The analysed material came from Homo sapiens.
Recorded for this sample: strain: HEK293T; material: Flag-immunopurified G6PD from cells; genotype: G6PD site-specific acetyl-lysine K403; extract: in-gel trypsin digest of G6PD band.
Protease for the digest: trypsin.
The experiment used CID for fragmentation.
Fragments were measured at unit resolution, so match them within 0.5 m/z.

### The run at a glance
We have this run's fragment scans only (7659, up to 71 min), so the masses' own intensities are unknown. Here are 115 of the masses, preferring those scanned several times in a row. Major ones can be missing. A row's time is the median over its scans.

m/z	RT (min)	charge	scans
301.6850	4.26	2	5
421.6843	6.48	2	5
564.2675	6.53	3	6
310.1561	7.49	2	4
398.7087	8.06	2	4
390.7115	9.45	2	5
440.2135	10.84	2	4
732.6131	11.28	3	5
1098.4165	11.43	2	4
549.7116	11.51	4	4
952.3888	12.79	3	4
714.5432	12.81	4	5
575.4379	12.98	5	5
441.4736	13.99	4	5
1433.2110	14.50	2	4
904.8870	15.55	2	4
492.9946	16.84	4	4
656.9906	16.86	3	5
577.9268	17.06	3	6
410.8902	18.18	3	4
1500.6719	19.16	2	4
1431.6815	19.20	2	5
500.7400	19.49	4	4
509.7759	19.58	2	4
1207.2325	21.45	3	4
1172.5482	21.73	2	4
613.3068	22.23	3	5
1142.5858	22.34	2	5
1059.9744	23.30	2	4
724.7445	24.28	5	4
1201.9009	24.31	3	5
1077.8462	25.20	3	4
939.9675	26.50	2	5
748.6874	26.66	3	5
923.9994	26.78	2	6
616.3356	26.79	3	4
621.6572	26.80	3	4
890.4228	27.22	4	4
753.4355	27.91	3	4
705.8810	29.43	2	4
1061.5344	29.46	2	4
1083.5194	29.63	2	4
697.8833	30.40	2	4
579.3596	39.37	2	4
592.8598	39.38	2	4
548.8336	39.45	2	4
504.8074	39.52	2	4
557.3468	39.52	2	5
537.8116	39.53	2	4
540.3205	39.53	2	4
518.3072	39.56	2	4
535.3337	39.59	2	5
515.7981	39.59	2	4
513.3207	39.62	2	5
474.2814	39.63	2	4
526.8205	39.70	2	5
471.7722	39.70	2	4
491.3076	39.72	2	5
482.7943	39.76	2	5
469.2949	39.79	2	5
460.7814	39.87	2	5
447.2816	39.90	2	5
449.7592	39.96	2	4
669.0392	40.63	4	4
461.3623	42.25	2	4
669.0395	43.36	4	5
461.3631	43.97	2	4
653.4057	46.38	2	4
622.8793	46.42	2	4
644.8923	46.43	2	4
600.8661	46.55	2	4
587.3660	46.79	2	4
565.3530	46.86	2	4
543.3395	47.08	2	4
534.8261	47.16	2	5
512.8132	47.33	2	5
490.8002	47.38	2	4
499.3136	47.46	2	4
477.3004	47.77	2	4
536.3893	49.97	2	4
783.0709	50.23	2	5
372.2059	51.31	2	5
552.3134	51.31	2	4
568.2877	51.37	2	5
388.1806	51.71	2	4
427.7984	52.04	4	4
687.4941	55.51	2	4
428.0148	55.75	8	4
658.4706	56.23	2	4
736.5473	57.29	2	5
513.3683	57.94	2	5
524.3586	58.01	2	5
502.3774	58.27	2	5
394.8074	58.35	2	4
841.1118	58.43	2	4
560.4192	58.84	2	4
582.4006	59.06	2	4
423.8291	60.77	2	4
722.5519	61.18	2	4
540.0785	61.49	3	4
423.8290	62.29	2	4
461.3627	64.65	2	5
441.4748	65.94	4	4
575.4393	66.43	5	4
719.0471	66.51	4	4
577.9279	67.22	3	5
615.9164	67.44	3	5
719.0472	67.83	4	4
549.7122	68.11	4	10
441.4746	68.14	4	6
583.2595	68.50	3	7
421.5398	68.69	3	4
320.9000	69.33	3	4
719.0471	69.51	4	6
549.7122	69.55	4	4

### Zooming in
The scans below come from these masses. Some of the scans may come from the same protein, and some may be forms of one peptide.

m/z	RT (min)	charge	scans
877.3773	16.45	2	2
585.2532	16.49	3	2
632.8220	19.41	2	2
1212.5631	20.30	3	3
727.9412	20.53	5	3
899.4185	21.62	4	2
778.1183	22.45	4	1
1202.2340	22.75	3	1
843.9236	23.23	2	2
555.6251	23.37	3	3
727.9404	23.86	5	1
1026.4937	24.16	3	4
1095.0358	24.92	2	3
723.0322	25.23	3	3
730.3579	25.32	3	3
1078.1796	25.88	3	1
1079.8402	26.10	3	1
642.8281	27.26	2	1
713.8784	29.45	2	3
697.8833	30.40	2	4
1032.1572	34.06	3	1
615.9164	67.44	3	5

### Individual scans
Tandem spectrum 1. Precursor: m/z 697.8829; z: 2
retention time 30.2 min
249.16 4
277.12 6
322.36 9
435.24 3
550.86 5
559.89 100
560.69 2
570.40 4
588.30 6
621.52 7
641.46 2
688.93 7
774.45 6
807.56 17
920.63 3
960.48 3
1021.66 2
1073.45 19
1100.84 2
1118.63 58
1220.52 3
Matches: {"IYPTIWWLFR": 0.99}
Peaks accounted for: 249.16 is a2; 277.12 is b2; 322.36 is y2; 435.24 is y3; 550.86 is y8-18^2; 559.89 is y8^2; 570.40 is b5-18; 588.30 is b5; 621.52 is y4; 688.93 is precursor-18^2; 774.45 is b6; 807.56 is y5; 920.63 is y6; 960.48 is b7; 1021.66 is y7; 1073.45 is b8; 1118.63 is y8; 1220.52 is b9

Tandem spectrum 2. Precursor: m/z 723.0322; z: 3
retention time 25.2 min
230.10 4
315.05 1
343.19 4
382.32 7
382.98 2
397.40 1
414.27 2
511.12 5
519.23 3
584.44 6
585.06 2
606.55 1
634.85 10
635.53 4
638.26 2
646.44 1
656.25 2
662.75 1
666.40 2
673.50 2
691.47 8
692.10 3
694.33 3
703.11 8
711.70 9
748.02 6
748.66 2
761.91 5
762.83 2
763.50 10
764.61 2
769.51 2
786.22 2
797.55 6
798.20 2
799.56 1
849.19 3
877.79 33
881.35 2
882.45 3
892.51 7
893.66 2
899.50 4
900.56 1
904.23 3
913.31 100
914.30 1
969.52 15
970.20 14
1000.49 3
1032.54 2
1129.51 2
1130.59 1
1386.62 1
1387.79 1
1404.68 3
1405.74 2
Matches: {"DNIAC(cam)VILTFKEPFGTEGR": 0.99}
Peaks accounted for: 230.10 is b2; 382.32 is y7^2; 414.27 is b4; 519.23 is y5; 584.44 is y10^2; 634.85 is y11^2; 656.25 is b6-17; 691.47 is y12^2; 703.11 is b12^2; 748.02 is y13^2; 763.50 is y7; 764.61 is y7 13C; 797.55 is y14^2; 877.79 is y15^2; 882.45 is b8-17; 892.51 is y8; 893.66 is y8 13C; 899.50 is b8; 900.56 is b8 13C; 913.31 is y16^2; 969.52 is y17^2; 1000.49 is b9; 1129.51 is b10-18; 1404.68 is b12; 1405.74 is b12 13C

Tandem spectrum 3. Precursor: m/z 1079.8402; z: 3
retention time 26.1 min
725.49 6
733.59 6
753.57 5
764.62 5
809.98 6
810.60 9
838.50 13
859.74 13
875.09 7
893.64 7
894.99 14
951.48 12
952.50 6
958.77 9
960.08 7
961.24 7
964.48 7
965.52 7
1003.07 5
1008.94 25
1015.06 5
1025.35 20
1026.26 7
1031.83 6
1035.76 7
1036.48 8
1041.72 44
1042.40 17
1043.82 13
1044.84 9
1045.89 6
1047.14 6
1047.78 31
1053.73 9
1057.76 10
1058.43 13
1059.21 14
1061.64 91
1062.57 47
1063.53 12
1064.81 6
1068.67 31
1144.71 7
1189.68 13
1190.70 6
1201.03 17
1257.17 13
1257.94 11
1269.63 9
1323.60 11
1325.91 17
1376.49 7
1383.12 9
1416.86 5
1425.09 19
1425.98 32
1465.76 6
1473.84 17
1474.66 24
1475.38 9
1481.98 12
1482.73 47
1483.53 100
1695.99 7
Matches: no peptide assigned

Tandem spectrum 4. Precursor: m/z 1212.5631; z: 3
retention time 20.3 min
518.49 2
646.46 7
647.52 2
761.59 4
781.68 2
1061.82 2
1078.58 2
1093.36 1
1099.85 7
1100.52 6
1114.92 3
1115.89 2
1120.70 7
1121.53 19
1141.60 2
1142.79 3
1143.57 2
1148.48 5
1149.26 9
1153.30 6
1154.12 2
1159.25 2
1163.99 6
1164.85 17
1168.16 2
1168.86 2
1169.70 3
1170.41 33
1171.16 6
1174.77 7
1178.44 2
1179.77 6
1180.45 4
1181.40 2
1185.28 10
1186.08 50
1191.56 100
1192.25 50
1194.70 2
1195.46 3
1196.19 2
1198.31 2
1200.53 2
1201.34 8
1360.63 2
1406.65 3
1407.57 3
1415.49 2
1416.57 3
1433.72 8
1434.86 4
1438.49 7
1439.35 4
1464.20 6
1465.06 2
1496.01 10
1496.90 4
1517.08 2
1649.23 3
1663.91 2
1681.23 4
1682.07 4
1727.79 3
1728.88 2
Matches: {"DVM(ox)QNHLLQMLC(cam)LVAM(diox)EKPASTNSDDVRDEK": 0.20, "DVMQNHLLQM(diox)LC(cam)LVAM(ox)EKPASTNSDDVRDEK": 0.10, "DVM(ox)QNHLLQM(diox)LC(cam)LVAMEKPASTNSDDVRDEK": 0.05}
Fragments explained for the leading candidate: 646.46 is y5; 647.52 is y5 13C; 1078.58 is b9-17; 1149.26 is y20^2; 1178.44 is y10; 1186.08 is b20^2; 1416.57 is y13-17; 1433.72 is y13; 1434.86 is y13 13C; 1438.49 is b25^2; 1496.01 is b26^2

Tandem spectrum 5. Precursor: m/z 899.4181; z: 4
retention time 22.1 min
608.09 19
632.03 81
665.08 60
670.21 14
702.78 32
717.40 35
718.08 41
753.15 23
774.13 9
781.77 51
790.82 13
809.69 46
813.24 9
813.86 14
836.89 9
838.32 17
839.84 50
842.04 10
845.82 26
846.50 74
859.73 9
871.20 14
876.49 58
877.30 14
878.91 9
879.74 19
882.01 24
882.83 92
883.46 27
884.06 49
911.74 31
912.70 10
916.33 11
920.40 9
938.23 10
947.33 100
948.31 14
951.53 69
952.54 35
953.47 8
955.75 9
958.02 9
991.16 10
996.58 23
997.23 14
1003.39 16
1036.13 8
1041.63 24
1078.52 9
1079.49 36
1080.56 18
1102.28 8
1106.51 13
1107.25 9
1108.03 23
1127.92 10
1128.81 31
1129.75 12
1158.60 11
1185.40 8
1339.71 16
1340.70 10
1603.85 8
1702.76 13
Matches: {"DVMQNHLLQM(ox)LC(triox)LVAMEKPASTNSDDVRDEK": 0.85}
Peaks accounted for: 608.09 is y16^3; 632.03 is y17^3; 665.08 is y18^3; 702.78 is y19^3; 717.40 is y13^2; 838.32 is b7; 839.84 is y22^3; 845.82 is y15^2; 876.49 is y7; 877.30 is y7 13C; 911.74 is y16^2; 947.33 is y17^2; 951.53 is b8; 952.54 is b8 13C; 996.58 is y18^2; 1003.39 is y26^3; 1079.49 is b9; 1080.56 is b9 13C; 1127.92 is y29^3; 1128.81 is y20^2; 1185.40 is y21^2; 1339.71 is b11; 1340.70 is b11 13C; 1603.85 is b13; 1702.76 is b14

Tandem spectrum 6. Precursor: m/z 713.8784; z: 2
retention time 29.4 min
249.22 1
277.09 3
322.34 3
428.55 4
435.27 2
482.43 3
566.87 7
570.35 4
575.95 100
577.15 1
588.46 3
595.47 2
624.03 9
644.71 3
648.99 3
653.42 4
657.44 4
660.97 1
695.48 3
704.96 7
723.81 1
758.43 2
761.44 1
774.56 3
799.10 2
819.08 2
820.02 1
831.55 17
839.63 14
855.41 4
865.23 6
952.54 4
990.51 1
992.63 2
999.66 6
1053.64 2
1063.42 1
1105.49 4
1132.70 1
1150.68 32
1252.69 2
Compared with scan 1, the neutral mass is about 31.99 Da heavier. Shared peaks include scan 1's b2, b5, b6, y2 and y3. Shifted by that mass: that scan's b7 to 992.63, b8 to 1105.49, b9 to 1252.69, y4 to 653.42, y5 to 839.63.
Matches: {"IYPTIWW(diox)LFR": 0.90}
Peaks accounted for: 249.22 is a2; 277.09 is b2; 322.34 is y2; 435.27 is y3; 566.87 is y8-18^2; 570.35 is b5-18; 575.95 is y8^2; 588.46 is b5; 653.42 is y4; 657.44 is y9^2; 704.96 is precursor-18^2; 774.56 is b6; 839.63 is y5; 952.54 is y6; 992.63 is b7; 1053.64 is y7; 1105.49 is b8; 1132.70 is y8-18; 1150.68 is y8; 1252.69 is b9

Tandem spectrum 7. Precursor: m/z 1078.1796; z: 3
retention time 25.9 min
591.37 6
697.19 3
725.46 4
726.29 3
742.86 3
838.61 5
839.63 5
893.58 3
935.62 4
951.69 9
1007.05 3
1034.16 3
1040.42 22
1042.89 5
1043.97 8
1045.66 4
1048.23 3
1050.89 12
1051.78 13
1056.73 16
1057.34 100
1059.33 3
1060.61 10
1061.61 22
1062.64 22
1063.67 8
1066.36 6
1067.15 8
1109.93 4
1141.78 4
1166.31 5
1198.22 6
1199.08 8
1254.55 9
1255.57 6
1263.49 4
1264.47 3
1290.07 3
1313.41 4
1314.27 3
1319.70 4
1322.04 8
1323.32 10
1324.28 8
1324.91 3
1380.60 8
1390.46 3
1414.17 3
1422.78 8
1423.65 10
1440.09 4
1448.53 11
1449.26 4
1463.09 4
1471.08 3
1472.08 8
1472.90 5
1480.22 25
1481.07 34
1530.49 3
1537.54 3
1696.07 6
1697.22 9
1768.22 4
Matches: {"DVMQNHLLQ(deam)MLC(cam)LVAM(ox)EKPASTNSDDVR": 0.50, "DVMQNHLLQMLC(cam)LVAM(ox)EKPASTN(deam)SDDVR": 0.20, "DVMQNHLLQ(deam)M(ox)LC(cam)LVAMEKPASTNSDDVR": 0.05}
Fragments explained for the leading candidate: 591.37 is y5; 725.46 is b6; 838.61 is b7; 893.58 is y8; 951.69 is b8; 1061.61 is y10; 1141.78 is y20^2; 1198.22 is y21^2; 1254.55 is y22^2; 1322.04 is b23^2; 1323.32 is y23^2; 1324.91 is b11; 1422.78 is b25^2; 1480.22 is b26^2

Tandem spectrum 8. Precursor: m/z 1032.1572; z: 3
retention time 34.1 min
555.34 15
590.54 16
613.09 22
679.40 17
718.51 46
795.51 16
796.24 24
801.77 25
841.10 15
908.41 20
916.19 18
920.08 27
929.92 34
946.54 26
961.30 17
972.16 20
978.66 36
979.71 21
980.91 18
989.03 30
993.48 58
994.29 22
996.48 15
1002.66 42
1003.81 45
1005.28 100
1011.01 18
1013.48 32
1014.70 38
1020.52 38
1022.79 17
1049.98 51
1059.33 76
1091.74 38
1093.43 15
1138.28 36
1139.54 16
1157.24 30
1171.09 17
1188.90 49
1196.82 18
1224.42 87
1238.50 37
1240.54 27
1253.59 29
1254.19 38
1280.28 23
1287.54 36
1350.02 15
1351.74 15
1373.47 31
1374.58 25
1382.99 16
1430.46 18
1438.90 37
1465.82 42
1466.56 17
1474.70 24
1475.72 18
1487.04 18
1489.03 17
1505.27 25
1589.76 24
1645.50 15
Matches: {"EELFQGDAFHQ(deam)SDTHIFIIM(ox)GASGDLAK": 0.40, "EELFQ(deam)GDAFHQSDTHIFIIM(ox)GASGDLAK": 0.25, "EELFQGDAFHQSDTHIFIIM(ox)GASGDLAK picked at isotope +1": 0.20}
Fragments explained for the leading candidate: 590.54 is y6; 718.51 is y8; 920.08 is b16-18^2; 946.54 is y26^3; 961.30 is y18^2; 978.66 is y10; 979.71 is y10 13C; 1002.66 is b17^2; 1059.33 is b18^2; 1091.74 is y11; 1238.50 is y12; 1351.74 is y13; 1382.99 is b25^2; 1430.46 is b26-18^2; 1465.82 is b27-18^2; 1489.03 is y14; 1589.76 is y15 or b14-17

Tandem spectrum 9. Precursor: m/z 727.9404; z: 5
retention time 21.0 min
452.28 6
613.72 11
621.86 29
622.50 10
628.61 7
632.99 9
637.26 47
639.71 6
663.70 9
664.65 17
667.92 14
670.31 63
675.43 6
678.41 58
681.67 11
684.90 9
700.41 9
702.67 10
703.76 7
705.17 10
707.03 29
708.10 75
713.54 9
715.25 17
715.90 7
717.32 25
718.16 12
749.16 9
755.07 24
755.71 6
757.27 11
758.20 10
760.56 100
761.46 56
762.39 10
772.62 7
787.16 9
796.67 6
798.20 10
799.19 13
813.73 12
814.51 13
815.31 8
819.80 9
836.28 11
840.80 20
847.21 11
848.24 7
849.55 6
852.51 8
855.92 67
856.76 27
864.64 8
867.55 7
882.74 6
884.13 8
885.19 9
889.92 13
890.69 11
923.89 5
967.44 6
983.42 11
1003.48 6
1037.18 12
Matches: no peptide assigned

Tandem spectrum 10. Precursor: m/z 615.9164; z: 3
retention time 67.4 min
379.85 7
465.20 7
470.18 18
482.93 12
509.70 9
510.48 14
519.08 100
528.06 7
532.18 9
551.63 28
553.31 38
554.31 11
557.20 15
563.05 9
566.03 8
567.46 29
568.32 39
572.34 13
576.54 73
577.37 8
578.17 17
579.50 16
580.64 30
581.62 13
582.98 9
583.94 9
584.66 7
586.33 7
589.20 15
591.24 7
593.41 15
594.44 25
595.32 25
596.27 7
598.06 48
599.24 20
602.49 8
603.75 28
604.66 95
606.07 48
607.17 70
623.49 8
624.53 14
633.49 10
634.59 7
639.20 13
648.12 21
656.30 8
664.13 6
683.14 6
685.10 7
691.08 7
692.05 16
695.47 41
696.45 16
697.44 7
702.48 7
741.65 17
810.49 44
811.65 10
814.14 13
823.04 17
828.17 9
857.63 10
Matches: unknown

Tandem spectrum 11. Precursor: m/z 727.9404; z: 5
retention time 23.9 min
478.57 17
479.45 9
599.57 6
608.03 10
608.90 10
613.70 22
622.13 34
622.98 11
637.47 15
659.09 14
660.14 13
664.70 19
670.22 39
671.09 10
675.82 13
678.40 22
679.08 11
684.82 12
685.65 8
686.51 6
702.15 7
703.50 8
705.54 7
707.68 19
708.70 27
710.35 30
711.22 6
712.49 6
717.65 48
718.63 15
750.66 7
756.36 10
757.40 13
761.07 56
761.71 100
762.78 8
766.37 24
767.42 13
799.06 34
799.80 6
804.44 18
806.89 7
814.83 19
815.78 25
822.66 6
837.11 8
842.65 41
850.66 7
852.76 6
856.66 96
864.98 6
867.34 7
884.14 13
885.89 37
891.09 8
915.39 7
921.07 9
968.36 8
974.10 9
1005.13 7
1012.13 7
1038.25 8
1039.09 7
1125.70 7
Matches: not identified

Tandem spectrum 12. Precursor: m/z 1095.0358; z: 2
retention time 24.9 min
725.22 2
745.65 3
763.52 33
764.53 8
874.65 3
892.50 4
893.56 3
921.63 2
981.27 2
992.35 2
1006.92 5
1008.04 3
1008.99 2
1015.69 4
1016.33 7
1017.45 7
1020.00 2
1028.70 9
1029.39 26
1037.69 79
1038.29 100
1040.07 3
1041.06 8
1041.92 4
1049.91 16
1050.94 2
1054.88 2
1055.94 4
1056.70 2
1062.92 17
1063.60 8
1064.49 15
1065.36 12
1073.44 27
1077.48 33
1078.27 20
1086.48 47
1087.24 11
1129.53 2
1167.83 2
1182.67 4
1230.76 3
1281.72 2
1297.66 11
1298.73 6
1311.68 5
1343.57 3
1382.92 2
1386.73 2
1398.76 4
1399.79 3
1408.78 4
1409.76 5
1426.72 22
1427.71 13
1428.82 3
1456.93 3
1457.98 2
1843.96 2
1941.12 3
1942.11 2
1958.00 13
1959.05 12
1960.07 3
Matches: unidentified

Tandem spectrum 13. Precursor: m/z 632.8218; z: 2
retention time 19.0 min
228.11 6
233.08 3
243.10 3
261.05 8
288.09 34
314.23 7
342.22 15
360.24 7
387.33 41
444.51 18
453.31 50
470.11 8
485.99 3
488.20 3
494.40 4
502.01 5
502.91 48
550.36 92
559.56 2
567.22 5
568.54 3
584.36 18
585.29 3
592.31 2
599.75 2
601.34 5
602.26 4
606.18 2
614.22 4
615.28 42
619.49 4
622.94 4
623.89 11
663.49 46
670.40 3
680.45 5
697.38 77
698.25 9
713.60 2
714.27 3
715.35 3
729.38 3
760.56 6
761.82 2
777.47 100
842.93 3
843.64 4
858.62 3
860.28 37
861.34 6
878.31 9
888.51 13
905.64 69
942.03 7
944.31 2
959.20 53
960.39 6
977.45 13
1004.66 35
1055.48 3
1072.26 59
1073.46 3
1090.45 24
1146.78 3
Matches: {"EMVQNLM(diox)VLR": 0.90}
Peaks accounted for: 233.08 is a2; 243.10 is b2-18; 261.05 is b2; 288.09 is y2; 342.22 is b3-18; 360.24 is b3; 387.33 is y3; 453.31 is y7^2; 470.11 is b4-18; 488.20 is b4; 502.91 is y8^2; 550.36 is y4; 584.36 is b5-18; 623.89 is precursor-18^2; 663.49 is y5; 697.38 is b6-18; 698.25 is b6-18 13C; 715.35 is b6; 777.47 is y6; 878.31 is b7; 888.51 is y7-17; 905.64 is y7; 977.45 is b8; 1004.66 is y8; 1090.45 is b9

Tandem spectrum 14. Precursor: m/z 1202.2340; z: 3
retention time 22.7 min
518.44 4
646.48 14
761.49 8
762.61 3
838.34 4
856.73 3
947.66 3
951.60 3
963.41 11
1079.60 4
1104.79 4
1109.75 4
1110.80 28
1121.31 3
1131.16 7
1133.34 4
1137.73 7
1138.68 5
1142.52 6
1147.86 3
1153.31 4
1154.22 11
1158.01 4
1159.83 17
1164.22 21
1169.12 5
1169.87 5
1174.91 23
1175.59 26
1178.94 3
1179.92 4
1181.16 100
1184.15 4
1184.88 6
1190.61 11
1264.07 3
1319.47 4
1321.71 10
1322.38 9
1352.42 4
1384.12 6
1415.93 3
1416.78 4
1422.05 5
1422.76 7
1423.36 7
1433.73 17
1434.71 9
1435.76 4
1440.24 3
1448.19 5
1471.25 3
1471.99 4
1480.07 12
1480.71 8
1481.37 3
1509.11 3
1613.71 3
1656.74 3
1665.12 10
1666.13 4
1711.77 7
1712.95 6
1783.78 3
Matches: {"DVMQNHLLQM(ox)LC(cam)LVAMEKPASTNSDDVRDEK picked at isotope +1": 0.60, "DVMQNHLLQM(ox)LC(cam)LVAMEKPASTN(deam)SDDVRDEK": 0.20}
Fragments explained for the leading candidate: 646.48 is y5; 761.49 is y6; 762.61 is y6 13C; 838.34 is b7; 856.73 is b14^2; 951.60 is b8; 963.41 is y8; 1079.60 is b9; 1133.34 is y20^2; 1416.78 is y13-17; 1433.73 is y13; 1434.71 is y13 13C; 1440.24 is y25^2; 1480.07 is b26^2; 1665.12 is b29^2; 1711.77 is b14; 1712.95 is b14 13C

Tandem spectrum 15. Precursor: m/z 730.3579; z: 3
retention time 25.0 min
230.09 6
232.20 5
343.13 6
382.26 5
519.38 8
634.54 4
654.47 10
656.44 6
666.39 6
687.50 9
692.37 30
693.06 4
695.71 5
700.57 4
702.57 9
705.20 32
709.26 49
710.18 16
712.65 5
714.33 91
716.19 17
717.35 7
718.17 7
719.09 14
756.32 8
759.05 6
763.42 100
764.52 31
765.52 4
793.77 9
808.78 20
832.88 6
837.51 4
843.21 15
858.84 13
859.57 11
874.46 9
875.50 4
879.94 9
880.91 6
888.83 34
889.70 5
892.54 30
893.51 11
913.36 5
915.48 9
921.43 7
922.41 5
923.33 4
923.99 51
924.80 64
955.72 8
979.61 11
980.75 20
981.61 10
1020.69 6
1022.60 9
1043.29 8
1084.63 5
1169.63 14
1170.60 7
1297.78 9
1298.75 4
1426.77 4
Matches: unidentified

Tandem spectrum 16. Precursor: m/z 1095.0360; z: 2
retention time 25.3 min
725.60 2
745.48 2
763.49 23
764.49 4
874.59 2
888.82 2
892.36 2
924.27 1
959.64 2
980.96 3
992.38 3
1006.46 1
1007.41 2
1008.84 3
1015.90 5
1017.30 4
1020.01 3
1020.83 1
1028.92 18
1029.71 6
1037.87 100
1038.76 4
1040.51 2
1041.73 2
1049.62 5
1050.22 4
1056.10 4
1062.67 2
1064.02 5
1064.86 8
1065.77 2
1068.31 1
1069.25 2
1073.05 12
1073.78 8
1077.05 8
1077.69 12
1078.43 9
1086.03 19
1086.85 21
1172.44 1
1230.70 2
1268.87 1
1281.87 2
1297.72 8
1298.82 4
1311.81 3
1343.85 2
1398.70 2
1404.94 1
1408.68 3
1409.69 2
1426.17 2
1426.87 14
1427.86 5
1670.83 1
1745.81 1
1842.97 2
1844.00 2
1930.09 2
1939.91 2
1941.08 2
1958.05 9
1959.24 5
Matches: none found

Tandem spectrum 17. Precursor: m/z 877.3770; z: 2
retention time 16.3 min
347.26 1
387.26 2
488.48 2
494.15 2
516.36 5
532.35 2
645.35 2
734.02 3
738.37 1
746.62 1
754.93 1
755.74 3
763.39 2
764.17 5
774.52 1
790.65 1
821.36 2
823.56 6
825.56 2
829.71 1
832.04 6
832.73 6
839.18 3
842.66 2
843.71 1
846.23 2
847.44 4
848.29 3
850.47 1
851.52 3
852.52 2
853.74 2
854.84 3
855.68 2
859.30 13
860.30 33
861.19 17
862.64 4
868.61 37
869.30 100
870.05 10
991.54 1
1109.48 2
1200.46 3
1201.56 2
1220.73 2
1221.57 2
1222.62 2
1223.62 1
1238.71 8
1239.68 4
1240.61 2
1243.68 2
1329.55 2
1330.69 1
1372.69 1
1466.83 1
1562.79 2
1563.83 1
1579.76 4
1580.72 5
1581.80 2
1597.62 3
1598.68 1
Matches: {"NIHESC(cam)MSQIGWNR and a sodium ion in place of a proton (+21.982 Da), position not fixed by the fragments": 0.90}
Peaks accounted for: 516.36 is b4; 763.39 is b6; 764.17 is y12^2; 860.30 is y7; 861.19 is y7 13C; 868.61 is precursor-18^2; 869.30 is precursor-17^2; 1221.57 is y10-17; 1238.71 is y10; 1239.68 is y10 13C; 1579.76 is b13; 1580.72 is b13 13C

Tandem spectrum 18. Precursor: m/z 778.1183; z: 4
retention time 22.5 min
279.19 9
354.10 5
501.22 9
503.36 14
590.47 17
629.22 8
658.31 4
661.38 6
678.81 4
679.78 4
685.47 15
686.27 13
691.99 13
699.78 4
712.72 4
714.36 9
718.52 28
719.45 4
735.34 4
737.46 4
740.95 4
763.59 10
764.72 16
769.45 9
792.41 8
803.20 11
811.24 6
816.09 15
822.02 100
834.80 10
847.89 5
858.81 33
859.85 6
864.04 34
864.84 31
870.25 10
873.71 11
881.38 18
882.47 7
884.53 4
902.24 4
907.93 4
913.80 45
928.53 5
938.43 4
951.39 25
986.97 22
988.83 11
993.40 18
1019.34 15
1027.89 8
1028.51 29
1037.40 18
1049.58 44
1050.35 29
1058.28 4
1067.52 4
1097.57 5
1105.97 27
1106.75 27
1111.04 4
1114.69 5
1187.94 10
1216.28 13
Matches: {"EELFQGDAFHQSDTHIFIIM(diox)GASGDLAK": 0.90}
Peaks accounted for: 501.22 is b4-18; 503.36 is y5; 590.47 is y6; 661.38 is y7; 691.99 is y19^3; 718.52 is y8; 719.45 is y8 13C; 740.95 is y20^3; 764.72 is y21^3; 822.02 is y23^3; 881.38 is y9; 882.47 is y9 13C; 913.80 is y25^3; 928.53 is b16^2; 951.39 is y26^3; 1037.40 is b9 or y19^2; 1049.58 is b18-18^2; 1216.28 is b21-18^2

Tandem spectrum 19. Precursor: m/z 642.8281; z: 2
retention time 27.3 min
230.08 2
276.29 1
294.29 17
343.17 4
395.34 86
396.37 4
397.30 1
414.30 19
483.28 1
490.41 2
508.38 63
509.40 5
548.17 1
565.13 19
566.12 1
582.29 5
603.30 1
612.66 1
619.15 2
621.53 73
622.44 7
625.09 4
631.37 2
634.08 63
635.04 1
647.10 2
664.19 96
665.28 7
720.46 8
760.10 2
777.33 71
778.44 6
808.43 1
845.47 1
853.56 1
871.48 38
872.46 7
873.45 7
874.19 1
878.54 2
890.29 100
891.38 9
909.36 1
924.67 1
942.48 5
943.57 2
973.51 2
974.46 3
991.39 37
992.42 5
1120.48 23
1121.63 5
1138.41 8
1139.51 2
Matches: {"DNIAC(triox)VILTFK": 0.90}
Peaks accounted for: 294.29 is y2; 343.17 is b3; 395.34 is y3; 414.30 is b4; 508.38 is y4; 509.40 is y4 13C; 565.13 is b5; 566.12 is b5 13C; 621.53 is y5; 622.44 is y5 13C; 634.08 is precursor-18^2; 647.10 is b6-17; 664.19 is b6; 665.28 is b6 13C; 720.46 is y6; 777.33 is b7; 778.44 is b7 13C; 871.48 is y7; 873.45 is b8-17; 890.29 is b8; 891.38 is b8 13C; 942.48 is y8; 943.57 is y8 13C; 973.51 is b9-18; 974.46 is b9-17; 991.39 is b9; 992.42 is b9 13C; 1120.48 is b10-18; 1138.41 is b10; 1139.51 is b10 13C

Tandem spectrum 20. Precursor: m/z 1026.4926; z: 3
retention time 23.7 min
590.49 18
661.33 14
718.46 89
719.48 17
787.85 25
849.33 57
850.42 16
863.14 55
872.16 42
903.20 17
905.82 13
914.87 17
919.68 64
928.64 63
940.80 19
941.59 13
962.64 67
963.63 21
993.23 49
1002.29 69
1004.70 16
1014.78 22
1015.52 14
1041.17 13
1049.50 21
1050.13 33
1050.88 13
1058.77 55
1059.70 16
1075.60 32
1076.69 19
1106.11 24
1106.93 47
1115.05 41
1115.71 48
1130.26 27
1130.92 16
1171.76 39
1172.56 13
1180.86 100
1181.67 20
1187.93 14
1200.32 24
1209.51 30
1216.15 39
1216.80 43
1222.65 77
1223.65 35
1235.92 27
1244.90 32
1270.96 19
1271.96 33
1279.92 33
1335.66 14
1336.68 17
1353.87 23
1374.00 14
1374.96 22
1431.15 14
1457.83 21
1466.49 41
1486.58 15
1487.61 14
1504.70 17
Relative to scan 18, this peptide measures about 31.99 Da lighter. Shared peaks include scan 18's b16^2, y6, y7 and y8. Shifted by that mass, divided by the ion's charge: that scan's y9 to 849.33, y26^3 to 940.80.
Matches: {"EELFQGDAFHQSDTHIFIIMGASGDLAK": 0.99}
Peaks accounted for: 590.49 is y6; 661.33 is y7; 718.46 is y8; 719.48 is y8 13C; 787.85 is y15^2 or b20^3; 849.33 is y9; 850.42 is y9 13C; 872.16 is b15^2; 928.64 is b16^2; 940.80 is y26^3; 962.64 is y10; 963.63 is y10 13C; 1002.29 is b17^2; 1049.50 is b18-18^2; 1058.77 is b18^2; 1075.60 is y11; 1076.69 is y11 13C; 1106.11 is b19-18^2; 1115.05 is b19^2; 1130.26 is y21^2; 1180.86 is b20^2; 1187.93 is y22^2; 1200.32 is b21-18^2; 1209.51 is b21^2; 1216.15 is y23^2; 1222.65 is y12; 1223.65 is y12 13C; 1244.90 is b22^2; 1335.66 is y13; 1353.87 is y25^2; 1374.00 is b25^2; 1431.15 is b26^2; 1466.49 is b27^2; 1486.58 is b13-18; 1487.61 is b13-18 13C; 1504.70 is b13

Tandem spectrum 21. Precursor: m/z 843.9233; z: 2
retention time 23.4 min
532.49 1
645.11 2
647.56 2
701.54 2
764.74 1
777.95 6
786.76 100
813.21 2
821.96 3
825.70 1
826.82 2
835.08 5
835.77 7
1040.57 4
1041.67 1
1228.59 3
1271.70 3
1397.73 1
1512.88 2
Matches: {"DGLLPENTFIVGYAR with a sodium ion in place of a proton (+21.982 Da) (unlocalised)": 0.40}
Peaks accounted for: 647.56 is b6; 786.76 is y14^2; 835.08 is precursor-18^2; 1040.57 is y9; 1041.67 is y9 13C; 1271.70 is y11-17; 1512.88 is b14

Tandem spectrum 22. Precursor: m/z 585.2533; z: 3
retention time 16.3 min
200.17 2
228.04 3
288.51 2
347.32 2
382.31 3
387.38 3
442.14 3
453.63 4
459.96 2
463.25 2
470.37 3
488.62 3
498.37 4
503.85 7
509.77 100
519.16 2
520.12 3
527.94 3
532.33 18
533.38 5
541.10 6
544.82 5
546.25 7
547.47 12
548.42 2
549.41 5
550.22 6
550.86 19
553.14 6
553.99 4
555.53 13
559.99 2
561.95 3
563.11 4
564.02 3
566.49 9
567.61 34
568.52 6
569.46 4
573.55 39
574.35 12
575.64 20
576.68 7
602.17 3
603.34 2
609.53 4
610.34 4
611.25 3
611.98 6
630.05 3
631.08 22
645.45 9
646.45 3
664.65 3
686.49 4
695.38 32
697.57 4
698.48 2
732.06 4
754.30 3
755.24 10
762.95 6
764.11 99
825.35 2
Matches: {"NIHESC(cam)MSQIGWNR with a sodium ion in place of a proton (+21.982 Da); the site is not settled": 0.90}
Peaks accounted for: 200.17 is a2; 228.04 is b2; 509.77 is y12^3; 532.33 is y4; 533.38 is y4 13C; 547.47 is y13^3; 555.53 is b9^2; 645.45 is y5; 646.45 is y5 13C; 695.38 is y11^2; 764.11 is y12^2

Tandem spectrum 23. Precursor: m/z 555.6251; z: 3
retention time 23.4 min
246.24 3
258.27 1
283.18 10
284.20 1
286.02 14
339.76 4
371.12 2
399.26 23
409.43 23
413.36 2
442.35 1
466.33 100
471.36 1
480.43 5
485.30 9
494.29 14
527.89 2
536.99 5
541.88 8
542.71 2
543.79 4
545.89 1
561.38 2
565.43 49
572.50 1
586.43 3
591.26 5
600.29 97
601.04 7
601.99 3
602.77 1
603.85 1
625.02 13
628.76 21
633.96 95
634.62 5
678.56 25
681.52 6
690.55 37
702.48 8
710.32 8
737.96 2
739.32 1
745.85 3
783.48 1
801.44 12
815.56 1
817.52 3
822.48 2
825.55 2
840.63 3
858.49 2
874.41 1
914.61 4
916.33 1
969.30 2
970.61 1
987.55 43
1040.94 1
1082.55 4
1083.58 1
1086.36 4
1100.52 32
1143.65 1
Matches: {"DGLLPENTFIVGYAR": 0.99}
Peaks accounted for: 246.24 is y2; 283.18 is y5^2; 286.02 is b3; 339.76 is y6^2; 399.26 is b4; 409.43 is y3; 466.33 is y4; 485.30 is b9-18^2; 494.29 is b9^2; 541.88 is b10-18^2; 565.43 is y5; 600.29 is b11^2; 625.02 is y11-18^2; 628.76 is b12^2; 633.96 is y11^2; 678.56 is y6; 681.52 is y12-18^2; 690.55 is y12^2; 710.32 is b13^2; 840.63 is b8; 987.55 is b9; 1082.55 is b10-18; 1083.58 is b10-18 13C; 1100.52 is b10

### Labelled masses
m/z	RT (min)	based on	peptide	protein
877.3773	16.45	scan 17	NIHESC(cam)MSQIGWNR plus a sodium ion in place of a proton (+21.982 Da), site not determined	G6PD
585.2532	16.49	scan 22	NIHESC(cam)MSQIGWNR with a sodium ion in place of a proton (+21.982 Da); the site is not settled	G6PD
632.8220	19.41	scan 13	EMVQNLM(diox)VLR	G6PD
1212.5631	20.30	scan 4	DVM(ox)QNHLLQMLC(cam)LVAM(diox)EKPASTNSDDVRDEK (only a guess)	G6PD, if the peptide is right
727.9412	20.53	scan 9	unlabelled	-
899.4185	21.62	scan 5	DVMQNHLLQM(ox)LC(triox)LVAMEKPASTNSDDVRDEK	G6PD
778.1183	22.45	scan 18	EELFQGDAFHQSDTHIFIIM(diox)GASGDLAK	G6PD
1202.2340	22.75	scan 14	DVMQNHLLQM(ox)LC(cam)LVAMEKPASTNSDDVRDEK picked at isotope +1 (uncertain)	G6PD, if the peptide is right
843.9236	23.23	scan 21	DGLLPENTFIVGYAR + a sodium ion in place of a proton (+21.982 Da) (site open) (only a guess)	G6PD, if the peptide is right
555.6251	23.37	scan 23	DGLLPENTFIVGYAR	G6PD
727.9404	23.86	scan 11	unlabelled	-
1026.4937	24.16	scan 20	EELFQGDAFHQSDTHIFIIMGASGDLAK	G6PD
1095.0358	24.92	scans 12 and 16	unlabelled	-
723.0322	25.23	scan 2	DNIAC(cam)VILTFKEPFGTEGR	G6PD
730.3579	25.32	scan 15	unlabelled	-
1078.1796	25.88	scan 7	DVMQNHLLQ(deam)MLC(cam)LVAM(ox)EKPASTNSDDVR (only a guess)	G6PD, if the peptide is right
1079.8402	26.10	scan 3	unlabelled	-
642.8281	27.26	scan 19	DNIAC(triox)VILTFK	G6PD
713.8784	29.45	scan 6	IYPTIWW(diox)LFR	G6PD
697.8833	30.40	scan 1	IYPTIWWLFR	G6PD
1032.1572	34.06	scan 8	EELFQGDAFHQ(deam)SDTHIFIIM(ox)GASGDLAK (modification uncertain)	G6PD
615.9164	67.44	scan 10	unlabelled	-

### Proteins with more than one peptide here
- Scans 1, 2, 5, 6, 8, 13, 17, 18, 19, 20, 22 and 23: 8 peptides of Glucose-6-phosphate 1-dehydrogenase (G6PD, P11413). These scans cover residues 18-45, 48-72, 153-166, 206-215, 228-246 and 258-288 of its 515 residues. Scans 4, 7, 14 and 21 may belong here too.